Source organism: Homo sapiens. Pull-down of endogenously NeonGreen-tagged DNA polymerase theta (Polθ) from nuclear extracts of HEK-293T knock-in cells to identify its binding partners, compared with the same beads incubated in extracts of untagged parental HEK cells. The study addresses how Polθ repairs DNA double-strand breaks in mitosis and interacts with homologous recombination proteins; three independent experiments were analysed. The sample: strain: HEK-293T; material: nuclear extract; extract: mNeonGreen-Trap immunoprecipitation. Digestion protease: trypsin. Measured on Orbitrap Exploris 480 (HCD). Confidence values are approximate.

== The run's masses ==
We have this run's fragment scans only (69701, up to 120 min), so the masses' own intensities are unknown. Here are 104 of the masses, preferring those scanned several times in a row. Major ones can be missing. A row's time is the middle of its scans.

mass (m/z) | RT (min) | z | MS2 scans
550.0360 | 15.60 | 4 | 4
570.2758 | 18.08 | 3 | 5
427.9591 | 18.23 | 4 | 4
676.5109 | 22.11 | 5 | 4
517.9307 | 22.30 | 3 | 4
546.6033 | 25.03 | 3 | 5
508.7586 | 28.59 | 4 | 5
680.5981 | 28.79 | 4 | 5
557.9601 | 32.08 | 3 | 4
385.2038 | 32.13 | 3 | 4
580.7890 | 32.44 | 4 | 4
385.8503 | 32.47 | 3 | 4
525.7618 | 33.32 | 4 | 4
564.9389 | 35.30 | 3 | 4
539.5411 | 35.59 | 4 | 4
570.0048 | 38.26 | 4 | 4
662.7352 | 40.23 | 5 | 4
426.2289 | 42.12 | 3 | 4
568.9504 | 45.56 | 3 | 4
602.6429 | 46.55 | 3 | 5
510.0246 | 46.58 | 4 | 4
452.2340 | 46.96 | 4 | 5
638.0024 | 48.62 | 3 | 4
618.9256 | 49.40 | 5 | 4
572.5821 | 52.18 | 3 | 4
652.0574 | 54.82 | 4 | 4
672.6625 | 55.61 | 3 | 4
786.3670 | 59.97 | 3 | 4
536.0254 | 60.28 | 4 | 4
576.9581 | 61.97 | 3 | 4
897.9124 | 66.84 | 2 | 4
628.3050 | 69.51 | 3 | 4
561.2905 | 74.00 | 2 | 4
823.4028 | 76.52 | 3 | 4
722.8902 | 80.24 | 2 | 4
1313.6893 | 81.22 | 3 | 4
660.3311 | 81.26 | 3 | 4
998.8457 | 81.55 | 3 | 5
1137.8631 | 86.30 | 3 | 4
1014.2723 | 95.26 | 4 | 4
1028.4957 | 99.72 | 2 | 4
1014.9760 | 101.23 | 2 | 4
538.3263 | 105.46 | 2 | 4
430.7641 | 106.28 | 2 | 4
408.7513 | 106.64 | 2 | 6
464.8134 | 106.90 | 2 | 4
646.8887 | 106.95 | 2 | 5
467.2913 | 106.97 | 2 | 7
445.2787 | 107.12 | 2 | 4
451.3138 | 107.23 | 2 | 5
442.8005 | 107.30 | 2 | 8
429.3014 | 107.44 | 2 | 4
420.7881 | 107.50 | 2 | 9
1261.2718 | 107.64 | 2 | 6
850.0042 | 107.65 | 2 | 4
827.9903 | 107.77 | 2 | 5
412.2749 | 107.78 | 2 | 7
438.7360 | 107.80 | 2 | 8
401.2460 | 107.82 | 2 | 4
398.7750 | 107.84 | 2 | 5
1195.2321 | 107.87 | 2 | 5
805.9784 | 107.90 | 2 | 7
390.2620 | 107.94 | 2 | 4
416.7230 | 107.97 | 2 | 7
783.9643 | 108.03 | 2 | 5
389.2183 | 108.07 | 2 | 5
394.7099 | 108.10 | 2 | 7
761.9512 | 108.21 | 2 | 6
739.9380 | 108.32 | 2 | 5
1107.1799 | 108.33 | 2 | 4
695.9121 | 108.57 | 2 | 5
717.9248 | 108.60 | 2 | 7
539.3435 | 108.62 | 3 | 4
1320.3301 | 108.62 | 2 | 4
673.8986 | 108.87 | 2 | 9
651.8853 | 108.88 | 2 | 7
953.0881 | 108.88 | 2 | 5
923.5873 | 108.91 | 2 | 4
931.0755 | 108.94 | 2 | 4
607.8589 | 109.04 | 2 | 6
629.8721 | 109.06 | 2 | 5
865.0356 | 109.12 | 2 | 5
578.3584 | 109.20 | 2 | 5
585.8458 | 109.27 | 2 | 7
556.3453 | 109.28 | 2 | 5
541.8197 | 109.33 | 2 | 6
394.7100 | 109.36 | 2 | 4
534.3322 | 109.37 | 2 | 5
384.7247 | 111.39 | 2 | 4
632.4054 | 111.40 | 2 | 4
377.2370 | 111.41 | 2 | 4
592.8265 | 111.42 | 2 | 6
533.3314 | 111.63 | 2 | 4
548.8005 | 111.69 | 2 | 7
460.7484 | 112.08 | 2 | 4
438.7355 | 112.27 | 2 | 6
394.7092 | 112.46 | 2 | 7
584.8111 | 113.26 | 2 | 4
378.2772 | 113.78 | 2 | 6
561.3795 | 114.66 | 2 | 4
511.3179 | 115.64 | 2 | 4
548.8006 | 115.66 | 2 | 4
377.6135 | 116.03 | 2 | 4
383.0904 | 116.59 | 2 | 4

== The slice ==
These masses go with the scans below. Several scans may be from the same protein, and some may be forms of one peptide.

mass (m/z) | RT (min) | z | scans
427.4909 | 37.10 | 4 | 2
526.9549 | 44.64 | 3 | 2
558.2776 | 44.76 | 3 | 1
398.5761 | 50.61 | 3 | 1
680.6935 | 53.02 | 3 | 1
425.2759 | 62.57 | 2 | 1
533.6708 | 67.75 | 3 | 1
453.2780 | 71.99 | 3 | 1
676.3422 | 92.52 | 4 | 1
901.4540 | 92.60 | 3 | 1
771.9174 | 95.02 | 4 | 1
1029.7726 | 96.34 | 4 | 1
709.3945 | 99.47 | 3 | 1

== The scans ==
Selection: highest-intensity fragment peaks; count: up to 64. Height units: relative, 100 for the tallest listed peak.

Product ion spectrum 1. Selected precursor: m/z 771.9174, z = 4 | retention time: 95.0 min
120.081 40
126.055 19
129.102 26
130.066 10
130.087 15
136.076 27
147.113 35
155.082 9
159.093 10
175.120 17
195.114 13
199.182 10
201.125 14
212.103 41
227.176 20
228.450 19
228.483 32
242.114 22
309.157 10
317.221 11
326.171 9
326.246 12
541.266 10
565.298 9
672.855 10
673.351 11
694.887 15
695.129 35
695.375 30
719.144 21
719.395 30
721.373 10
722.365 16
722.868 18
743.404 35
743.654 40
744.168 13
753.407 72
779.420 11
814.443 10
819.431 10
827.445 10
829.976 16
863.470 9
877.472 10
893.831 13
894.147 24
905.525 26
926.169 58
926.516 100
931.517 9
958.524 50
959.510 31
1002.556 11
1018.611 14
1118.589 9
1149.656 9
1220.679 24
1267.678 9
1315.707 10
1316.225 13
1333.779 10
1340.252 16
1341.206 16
Assigned peaks:
147.113  y1 +K
317.221  y3 +AV
905.525  y8
1018.611  y9 +L
1149.656  y10 +M
1220.679  y11 +A
1333.779  y12 +I
829.976  y15++ +PEV
1340.252  y23++
893.831  y23+++
926.169  y24+++ +P
958.524  y25+++ +P
719.144  y25++++
212.103  b3 +GGP
309.157  b4 +P
129.102  y1-H2O
130.087  y1-NH3
959.510  b18-H2O++
326.171  int(PEV)
120.081  F immonium
159.093  W immonium
719.395  y25++++ iso1
Proposed peptides:
1. GGPPPPNWRQPELPEVIAMLGFRLDAVK (90%)

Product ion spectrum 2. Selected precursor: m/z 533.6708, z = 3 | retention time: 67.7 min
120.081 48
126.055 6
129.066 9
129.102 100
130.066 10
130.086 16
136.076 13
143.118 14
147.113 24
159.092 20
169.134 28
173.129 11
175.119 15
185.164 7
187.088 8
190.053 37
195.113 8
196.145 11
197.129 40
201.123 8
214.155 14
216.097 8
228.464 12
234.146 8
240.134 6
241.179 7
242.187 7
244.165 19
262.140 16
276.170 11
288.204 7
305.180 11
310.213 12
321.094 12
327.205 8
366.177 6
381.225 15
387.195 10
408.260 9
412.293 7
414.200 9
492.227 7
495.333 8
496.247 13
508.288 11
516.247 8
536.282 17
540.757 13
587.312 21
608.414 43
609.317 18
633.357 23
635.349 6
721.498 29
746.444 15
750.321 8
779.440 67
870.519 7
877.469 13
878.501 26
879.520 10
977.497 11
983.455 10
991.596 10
Assigned peaks:
147.113  y1 +K
244.165  y2 +P
381.225  y3 +H
496.247  y4 +D
779.440  y7 +GLL
991.596  y9 +LV
242.187  b2 +LK
412.293  b4 +GI
608.414  b6 +PV
721.498  b7 +L
129.102  y1-H2O
130.086  y1-NH3
310.213  int(IPV)
366.177  int(LDH)
Proposed peptides:
1. LKGIPVLVGLLDHPK (99%)

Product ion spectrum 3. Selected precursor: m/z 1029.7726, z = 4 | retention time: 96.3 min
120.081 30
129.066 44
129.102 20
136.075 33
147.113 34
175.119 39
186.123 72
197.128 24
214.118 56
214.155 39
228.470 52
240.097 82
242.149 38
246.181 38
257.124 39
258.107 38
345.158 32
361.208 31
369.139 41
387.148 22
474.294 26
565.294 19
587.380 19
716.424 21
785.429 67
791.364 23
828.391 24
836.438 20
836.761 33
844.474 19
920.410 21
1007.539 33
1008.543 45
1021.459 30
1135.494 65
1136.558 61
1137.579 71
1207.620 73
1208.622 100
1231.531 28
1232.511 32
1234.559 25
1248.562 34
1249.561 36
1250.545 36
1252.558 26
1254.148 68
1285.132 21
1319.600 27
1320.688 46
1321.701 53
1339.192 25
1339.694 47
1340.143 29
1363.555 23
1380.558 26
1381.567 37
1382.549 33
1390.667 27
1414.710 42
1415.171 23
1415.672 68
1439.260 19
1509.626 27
Assigned peaks:
175.119  y1 +R
785.429  y6
1254.148  y22++
836.438  y22+++
1339.192  y24++ +GL
1439.260  y26++ +SL
214.118  b2 +NV
345.158  b3 +M
1208.622  b23++
186.123  a2
136.075  Y immonium
1339.694  y24++ iso1
Proposed peptides:
1. NVMMETYGNVVSLGLPGSKPDIISQLERGEDPWVLDR with an M+1 precursor (60%)
2. another sequence or form (40%)

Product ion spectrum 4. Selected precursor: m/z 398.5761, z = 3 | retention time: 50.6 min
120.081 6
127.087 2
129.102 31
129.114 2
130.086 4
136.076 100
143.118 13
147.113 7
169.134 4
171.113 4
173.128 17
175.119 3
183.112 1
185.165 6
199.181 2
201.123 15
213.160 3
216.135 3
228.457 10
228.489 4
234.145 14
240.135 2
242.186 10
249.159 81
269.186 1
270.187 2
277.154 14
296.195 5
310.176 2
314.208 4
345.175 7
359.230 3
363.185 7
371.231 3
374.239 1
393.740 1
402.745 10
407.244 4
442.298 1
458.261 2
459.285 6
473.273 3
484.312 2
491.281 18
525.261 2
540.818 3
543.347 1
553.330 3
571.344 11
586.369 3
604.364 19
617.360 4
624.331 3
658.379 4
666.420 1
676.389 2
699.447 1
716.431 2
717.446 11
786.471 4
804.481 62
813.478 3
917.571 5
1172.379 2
Assigned peaks:
147.113  y1 +K
234.145  y2 +S
363.185  y3 +E
491.281  y4 +K
604.364  y5 +L
717.446  y6 +L
359.230  y6++
804.481  y7 +S
402.745  y7++
917.571  y8 +I
459.285  y8++
540.818  y9++ +Y
277.154  b2 +IY
129.102  y1-H2O
130.086  y1-NH3
216.135  y2-H2O
345.175  y3-H2O
473.273  y4-H2O
699.447  y6-H2O
786.471  y7-H2O
393.740  y7-H2O++
249.159  a2
173.128  int(IS-CO)
183.112  int(IS-H2O)
201.123  int(IS)
242.186  int(LK)
296.195  int(ISL-H2O)
314.208  int(ISL)
371.231  int(LKE)
458.261  int(LKES)
484.312  int(LLKE)
136.076  Y immonium
Proposed peptides:
1. IYISLLKESK (99%)

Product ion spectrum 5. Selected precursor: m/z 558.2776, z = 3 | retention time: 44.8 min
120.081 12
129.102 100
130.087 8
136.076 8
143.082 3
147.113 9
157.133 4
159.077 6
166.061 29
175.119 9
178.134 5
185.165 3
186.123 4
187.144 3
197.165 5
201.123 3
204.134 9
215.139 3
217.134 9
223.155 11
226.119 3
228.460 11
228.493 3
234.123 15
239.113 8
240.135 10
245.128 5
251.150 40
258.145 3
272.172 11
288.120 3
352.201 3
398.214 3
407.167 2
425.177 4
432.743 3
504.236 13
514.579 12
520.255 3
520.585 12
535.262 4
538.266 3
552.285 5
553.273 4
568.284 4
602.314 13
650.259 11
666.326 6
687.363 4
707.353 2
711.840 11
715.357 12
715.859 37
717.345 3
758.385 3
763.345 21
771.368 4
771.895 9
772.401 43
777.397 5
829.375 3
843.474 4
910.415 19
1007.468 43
Assigned peaks:
147.113  y1 +K
204.134  y2 +G
568.284  y10++
711.840  y13++ +TGE
520.585  y14+++ +H
251.150  b2 +IH
352.201  b3 +T
538.266  b5 +GE
129.102  y1-H2O
130.087  y1-NH3
186.123  y2-H2O
771.368  y14-H2O++
520.255  b5-H2O
223.155  a2
552.285  precursor-H2O+++
136.076  Y immonium
Proposed peptides:
1. IHTGERPYVCPLCGK (90%)

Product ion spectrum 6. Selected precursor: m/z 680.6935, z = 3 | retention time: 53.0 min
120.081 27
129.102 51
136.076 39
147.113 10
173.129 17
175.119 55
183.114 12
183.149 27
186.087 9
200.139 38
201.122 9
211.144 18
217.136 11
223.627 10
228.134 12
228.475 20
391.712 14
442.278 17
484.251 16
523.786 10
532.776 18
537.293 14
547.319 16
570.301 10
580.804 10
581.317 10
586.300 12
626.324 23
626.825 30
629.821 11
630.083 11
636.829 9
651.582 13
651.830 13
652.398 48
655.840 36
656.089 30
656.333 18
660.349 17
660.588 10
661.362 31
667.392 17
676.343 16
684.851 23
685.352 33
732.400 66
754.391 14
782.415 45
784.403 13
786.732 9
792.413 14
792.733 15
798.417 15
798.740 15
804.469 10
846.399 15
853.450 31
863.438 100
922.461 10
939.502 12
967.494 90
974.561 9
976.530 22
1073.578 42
Assigned peaks:
175.119  y1 +R
547.319  y5
661.362  y6 +N
732.400  y7 +A
863.438  y8 +M
976.530  y9 +L
1073.578  y10 +P
537.293  y10++
442.278  b4
667.392  b6 +PQ
782.415  b7 +D
391.712  b7++
853.450  b8 +A
967.494  b9 +N
484.251  b9++
532.776  b10++ +P
120.081  b2-NH3++
580.804  b11-NH3++
939.502  a9
183.149  int(PL-CO)
186.087  int(AN)
211.144  int(PL)
Proposed peptides:
1. VRVSPQDANPLMANGTLTR (99%)

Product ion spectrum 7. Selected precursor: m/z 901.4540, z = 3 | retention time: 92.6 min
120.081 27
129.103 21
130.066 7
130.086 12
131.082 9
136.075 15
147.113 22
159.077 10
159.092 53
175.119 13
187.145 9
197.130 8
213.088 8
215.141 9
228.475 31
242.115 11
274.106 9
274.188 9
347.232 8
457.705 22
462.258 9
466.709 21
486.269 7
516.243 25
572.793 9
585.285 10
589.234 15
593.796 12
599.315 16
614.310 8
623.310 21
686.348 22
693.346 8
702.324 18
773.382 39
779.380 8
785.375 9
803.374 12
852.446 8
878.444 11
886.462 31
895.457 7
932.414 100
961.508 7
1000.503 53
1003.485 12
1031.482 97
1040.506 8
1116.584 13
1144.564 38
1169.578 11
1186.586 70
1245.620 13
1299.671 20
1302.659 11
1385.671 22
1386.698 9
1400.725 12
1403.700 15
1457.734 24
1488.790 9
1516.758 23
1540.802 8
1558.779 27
Assigned peaks:
147.113  y1 +K
347.232  y3 +SI
462.258  y4 +D
599.315  y5 +H
686.348  y6 +S
773.382  y7 +S
886.462  y8 +L
1000.503  y9 +N
1186.586  y10 +W
593.796  y10++
1299.671  y11 +L
1400.725  y12 +T
1457.734  y13 +G
1558.779  y14 +T
589.234  b5
702.324  b6 +L
803.374  b7 +T
932.414  b8 +E
466.709  b8++
1031.482  b9 +V
516.243  b9++
1144.564  b10 +I
572.793  b10++
1245.620  b11 +T
623.310  b11++
1302.659  b12 +G
1403.700  b13 +T
1516.758  b14 +L
129.103  y1-H2O
130.086  y1-NH3
1169.578  y10-NH3
585.285  y10-NH3++
1540.802  y14-H2O
785.375  b7-H2O
457.705  b8-H2O++
614.310  b11-H2O++
1385.671  b13-H2O
693.346  b13-H2O++
1003.485  a9
895.457  precursor-H2O+++
131.082  int(TG-CO)
159.077  int(TG)
187.145  int(LT-CO)
197.130  int(LT-H2O)
215.141  int(LT)
159.092  W immonium
Proposed peptides:
1. ARDMDLTEVITGTLWNLSSHDSIK (99%)

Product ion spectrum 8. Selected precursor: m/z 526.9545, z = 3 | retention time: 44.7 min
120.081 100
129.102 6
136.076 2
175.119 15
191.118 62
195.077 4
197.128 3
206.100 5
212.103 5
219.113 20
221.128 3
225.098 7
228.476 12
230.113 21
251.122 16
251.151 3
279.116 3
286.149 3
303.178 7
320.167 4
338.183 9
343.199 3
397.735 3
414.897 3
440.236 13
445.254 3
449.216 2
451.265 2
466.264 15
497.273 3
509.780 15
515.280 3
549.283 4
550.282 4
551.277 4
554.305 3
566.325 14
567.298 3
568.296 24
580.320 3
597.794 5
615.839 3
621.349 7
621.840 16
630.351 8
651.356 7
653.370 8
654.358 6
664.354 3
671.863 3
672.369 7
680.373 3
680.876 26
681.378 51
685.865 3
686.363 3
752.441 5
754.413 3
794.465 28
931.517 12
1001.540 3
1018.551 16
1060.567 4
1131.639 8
Assigned peaks:
175.119  y1 +R
303.178  y2 +Q
440.236  y3 +H
568.296  y4 +Q
681.378  y5 +I
794.465  y6 +L
397.735  y6++
931.517  y7 +H
466.264  y7++
1018.551  y8 +S
509.780  y8++
1131.639  y9 +L
566.325  y9++
630.351  y10++ +Q
680.876  y11++ +T
754.413  y12++ +F
219.113  b2 +AF
286.149  y2-NH3
550.282  y4-H2O
551.277  y4-NH3
664.354  y5-NH3
1001.540  y8-NH3
621.349  y10-H2O++
621.840  y10-NH3++
671.863  y11-H2O++
672.369  y11-NH3++
497.273  b9-H2O++
191.118  a2
212.103  int(TQ-H2O)
225.098  int(SH)
230.113  int(TQ)
251.151  int(HL)
338.183  int(LSH)
343.199  int(TQL)
451.265  int(LSHL)
120.081  F immonium
Proposed peptides:
1. AFTQLSHLIQHQR (99%)

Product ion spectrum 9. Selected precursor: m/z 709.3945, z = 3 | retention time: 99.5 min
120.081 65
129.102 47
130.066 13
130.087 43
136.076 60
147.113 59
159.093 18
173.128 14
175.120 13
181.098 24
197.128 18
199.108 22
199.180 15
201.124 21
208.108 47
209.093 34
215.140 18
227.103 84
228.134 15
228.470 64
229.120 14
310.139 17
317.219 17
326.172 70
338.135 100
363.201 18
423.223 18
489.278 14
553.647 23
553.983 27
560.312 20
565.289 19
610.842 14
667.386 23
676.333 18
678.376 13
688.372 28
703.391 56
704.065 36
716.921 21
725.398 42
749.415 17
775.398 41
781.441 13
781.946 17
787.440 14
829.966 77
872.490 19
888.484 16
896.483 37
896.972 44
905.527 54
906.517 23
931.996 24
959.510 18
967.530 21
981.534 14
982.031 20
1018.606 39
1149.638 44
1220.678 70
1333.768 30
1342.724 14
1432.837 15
Compared with scan 1, this peptide measures about 958.48 Da lighter. Recurring here: scan 1's y1, y3, y8, y9, y10, y11, y12 and y15++.
Assigned peaks:
147.113  y1 +K
317.219  y3 +AV
905.527  y8
1018.606  y9 +L
1149.638  y10 +M
1220.678  y11 +A
610.842  y11++
1333.768  y12 +I
667.386  y12++
1432.837  y13 +V
716.921  y13++
781.441  y14++ +E
829.966  y15++ +P
565.289  b5
129.102  y1-H2O
130.087  y1-NH3
208.108  b2-H2O
209.093  b2-NH3
338.135  b3-NH3
676.333  b6-H2O
775.398  b7-H2O
888.484  b8-H2O
959.510  b9-H2O
896.483  b16-H2O++
896.972  b16-NH3++
931.996  b17-H2O++
981.534  b18-H2O++
982.031  b18-NH3++
703.391  precursor-H2O+++
199.108  int(PE-CO)
201.124  int(EV-CO)
227.103  int(PE)
229.120  int(EV)
326.172  int(PEV)
120.081  F immonium
781.946  y14++ iso1
Proposed peptides:
1. QPELPEVIAMLGFRLDAVK (99%)

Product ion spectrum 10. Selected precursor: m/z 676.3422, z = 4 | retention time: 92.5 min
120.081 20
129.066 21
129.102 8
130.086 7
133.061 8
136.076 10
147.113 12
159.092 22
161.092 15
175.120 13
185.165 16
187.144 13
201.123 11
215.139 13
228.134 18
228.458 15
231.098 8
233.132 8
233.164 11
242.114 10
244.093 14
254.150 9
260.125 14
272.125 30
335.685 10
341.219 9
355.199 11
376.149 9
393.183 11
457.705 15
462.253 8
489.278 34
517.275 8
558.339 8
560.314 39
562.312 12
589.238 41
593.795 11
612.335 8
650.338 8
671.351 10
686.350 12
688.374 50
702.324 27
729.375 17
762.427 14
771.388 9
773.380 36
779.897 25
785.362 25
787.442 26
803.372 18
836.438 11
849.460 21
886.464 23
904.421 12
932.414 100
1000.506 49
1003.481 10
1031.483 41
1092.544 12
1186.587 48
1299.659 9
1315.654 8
Same neutral mass as scan 7, in a different charge state and at about the same time. The peaks in common include scan 7's y4, y6, y7, y8, y9, y10, y10++ and y11.
Assigned peaks:
147.113  y1 +K
462.253  y4 +DSI
686.350  y6 +SH
773.380  y7 +S
886.464  y8 +L
1000.506  y9 +N
1186.587  y10 +W
593.795  y10++
1299.659  y11 +L
650.338  y11++
729.375  y13++ +GT
779.897  y14++ +T
836.438  y15++ +I
589.238  b5
702.324  b6 +L
803.372  b7 +T
932.414  b8 +E
1031.483  b9 +V
129.102  y1-H2O
130.086  y1-NH3
771.388  y14-NH3++
785.362  b7-H2O
393.183  b7-H2O++
457.705  b8-H2O++
904.421  a8
1003.481  a9
187.144  int(LT-CO)
201.123  int(LS)
215.139  int(LT)
228.134  int(NL)
231.098  int(TE)
242.114  int(TGT-H2O)
260.125  int(TGT)
159.092  W immonium
Proposed peptides:
1. ARDMDLTEVITGTLWNLSSHDSIK (99%)

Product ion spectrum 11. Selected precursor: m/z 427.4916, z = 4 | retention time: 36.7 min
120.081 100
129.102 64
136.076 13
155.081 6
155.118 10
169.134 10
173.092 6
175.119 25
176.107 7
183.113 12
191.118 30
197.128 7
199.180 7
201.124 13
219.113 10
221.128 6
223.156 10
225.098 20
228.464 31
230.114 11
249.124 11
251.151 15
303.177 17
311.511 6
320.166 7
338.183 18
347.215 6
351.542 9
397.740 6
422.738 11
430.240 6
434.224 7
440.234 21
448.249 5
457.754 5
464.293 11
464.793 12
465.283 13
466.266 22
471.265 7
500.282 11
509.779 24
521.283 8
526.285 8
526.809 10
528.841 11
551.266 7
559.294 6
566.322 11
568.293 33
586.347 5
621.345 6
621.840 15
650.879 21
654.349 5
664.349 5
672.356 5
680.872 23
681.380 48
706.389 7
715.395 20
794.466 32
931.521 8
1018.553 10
Against scan 8, this peptide measures about 128.10 Da heavier. Recurring here: that scan's y6, y6++, y7, y7++, y8, y8++, y9++ and y11++.
Assigned peaks:
175.119  y1 +R
303.177  y2 +Q
440.234  y3 +H
568.293  y4 +Q
681.380  y5 +I
794.466  y6 +L
397.740  y6++
931.521  y7 +H
466.266  y7++
1018.553  y8 +S
509.779  y8++
566.322  y9++ +L
680.872  y11++ +TQ
448.249  b4
551.266  y4-NH3
664.349  y5-NH3
457.754  y7-NH3++
621.345  y10-H2O++
621.840  y10-NH3++
672.356  y11-NH3++
183.113  b2-NH3
430.240  b4-H2O
559.294  b5-NH3
191.118  int(AF-CO)
201.124  int(LS)
219.113  int(AF)
221.128  int(FT-CO)
223.156  int(HL-CO)
225.098  int(SH)
230.114  int(TQ)
249.124  int(FT)
251.151  int(HL)
338.183  int(LSH)
120.081  F immonium
Proposed peptides:
1. KAFTQLSHLIQHQR (99%)

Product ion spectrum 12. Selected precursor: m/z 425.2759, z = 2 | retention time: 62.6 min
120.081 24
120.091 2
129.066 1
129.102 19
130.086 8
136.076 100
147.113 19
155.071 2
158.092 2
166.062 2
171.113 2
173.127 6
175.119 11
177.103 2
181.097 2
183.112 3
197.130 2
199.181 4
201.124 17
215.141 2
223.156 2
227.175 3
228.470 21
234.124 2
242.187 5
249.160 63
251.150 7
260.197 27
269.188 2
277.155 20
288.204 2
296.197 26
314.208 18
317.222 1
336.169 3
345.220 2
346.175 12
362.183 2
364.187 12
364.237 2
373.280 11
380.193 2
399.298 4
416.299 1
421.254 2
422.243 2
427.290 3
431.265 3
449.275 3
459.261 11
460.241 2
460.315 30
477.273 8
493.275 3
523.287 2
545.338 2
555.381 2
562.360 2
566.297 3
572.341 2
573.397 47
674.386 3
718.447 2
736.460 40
Compared with scan 4, the neutral mass is about 344.17 Da lighter. Recurring here: scan 4's b2 and y1. Shifted by that mass: that scan's y5 to 260.197 (y2 here), y6 to 373.280 (y3 here), y7 to 460.315 (y4 here), y8 to 573.397 (y5 here).
Assigned peaks:
147.113  y1 +K
260.197  y2 +L
373.280  y3 +L
460.315  y4 +S
573.397  y5 +I
736.460  y6 +Y
277.155  b2 +IY
477.273  b4 +IS
129.102  y1-H2O
130.086  y1-NH3
242.187  y2-H2O
555.381  y5-H2O
718.447  y6-H2O
459.261  b4-H2O
572.341  b5-H2O
249.160  a2
449.275  a4
173.127  int(IS-CO)
183.112  int(IS-H2O)
199.181  int(LL-CO)
201.124  int(IS)
227.175  int(LL)
296.197  int(ISL-H2O)
314.208  int(ISL)
346.175  int(YIS-H2O)
364.187  int(YIS)
427.290  int(ISLL)
136.076  Y immonium
Proposed peptides:
1. IYISLLK (99%)

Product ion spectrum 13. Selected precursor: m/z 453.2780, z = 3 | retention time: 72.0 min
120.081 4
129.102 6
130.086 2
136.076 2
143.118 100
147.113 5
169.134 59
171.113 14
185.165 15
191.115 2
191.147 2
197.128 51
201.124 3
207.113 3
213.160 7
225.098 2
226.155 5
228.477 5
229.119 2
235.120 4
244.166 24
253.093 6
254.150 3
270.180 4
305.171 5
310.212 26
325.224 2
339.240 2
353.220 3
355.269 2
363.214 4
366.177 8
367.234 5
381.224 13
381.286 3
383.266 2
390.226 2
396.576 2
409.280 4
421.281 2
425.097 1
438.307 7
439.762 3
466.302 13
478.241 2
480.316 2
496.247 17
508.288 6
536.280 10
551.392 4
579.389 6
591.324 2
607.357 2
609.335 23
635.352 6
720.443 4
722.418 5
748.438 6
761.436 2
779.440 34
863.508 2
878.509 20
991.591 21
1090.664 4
Against scan 2, this peptide measures about 241.18 Da lighter. The peaks in common include scan 2's y1, y2, y3, y4, y7 and y9. Moved by the same mass: scan 2's b4 to 171.113 (b2 here), b6 to 367.234 (b4 here), b7 to 480.316 (b5 here).
Assigned peaks:
147.113  y1 +K
244.166  y2 +P
381.224  y3 +H
191.115  y3++
496.247  y4 +D
609.335  y5 +L
305.171  y5++
722.418  y6 +L
779.440  y7 +G
390.226  y7++
878.509  y8 +V
439.762  y8++
991.591  y9 +L
1090.664  y10 +V
396.576  y11+++ +P
171.113  b2 +GI
367.234  b4 +PV
480.316  b5 +L
579.389  b6 +V
129.102  y1-H2O
130.086  y1-NH3
226.155  y2-H2O
363.214  y3-H2O
478.241  y4-H2O
591.324  y5-H2O
761.436  y7-H2O
143.118  a2
339.240  a4
551.392  a6
169.134  int(PV-CO)
185.165  int(VL-CO)
197.128  int(PV)
201.124  int(LD-CO)
213.160  int(VL)
225.098  int(DH-CO)
229.119  int(LD)
235.120  int(HP)
253.093  int(DH)
270.180  int(LVG)
310.212  int(IPV)
366.177  int(LDH)
383.266  int(LVGL)
409.280  int(PVLV)
466.302  int(PVLVG)
Proposed peptides:
1. GIPVLVGLLDHPK (99%)

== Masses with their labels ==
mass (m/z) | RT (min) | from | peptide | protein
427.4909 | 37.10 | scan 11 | KAFTQLSHLIQHQR | ZNF250
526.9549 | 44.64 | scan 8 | AFTQLSHLIQHQR | ZNF250
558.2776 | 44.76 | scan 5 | IHTGERPYVCPLCGK | ZNF250
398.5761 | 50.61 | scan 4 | IYISLLKESK | CTNND1
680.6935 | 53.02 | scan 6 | VRVSPQDANPLMANGTLTR | CTNND1
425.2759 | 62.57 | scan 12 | IYISLLK | CTNND1
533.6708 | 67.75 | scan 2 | LKGIPVLVGLLDHPK | CTNND1
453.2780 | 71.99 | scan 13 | GIPVLVGLLDHPK | CTNND1
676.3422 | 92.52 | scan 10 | ARDMDLTEVITGTLWNLSSHDSIK | CTNND1
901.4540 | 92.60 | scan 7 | ARDMDLTEVITGTLWNLSSHDSIK | CTNND1
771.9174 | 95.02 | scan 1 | GGPPPPNWRQPELPEVIAMLGFRLDAVK | CTNND1
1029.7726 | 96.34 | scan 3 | NVMMETYGNVVSLGLPGSKPDIISQLERGEDPWVLDR with an M+1 precursor (uncertain) | ZNF250, if the peptide is right
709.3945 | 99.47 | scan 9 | QPELPEVIAMLGFRLDAVK | CTNND1

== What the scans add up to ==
- Scans 1, 2, 4, 6, 7, 9, 10, 12 and 13: 8 peptides of Catenin delta-1 (CTNND1, O60716). These scans cover residues 44-62, 356-383, 407-421, 463-486 and 667-676 of its 968 residues.
- Scans 5, 8 and 11: 3 peptides of Zinc finger protein 250 (ZNF250, P15622). These scans cover residues 290-318 of its 560 residues. Scan 3 may belong here too.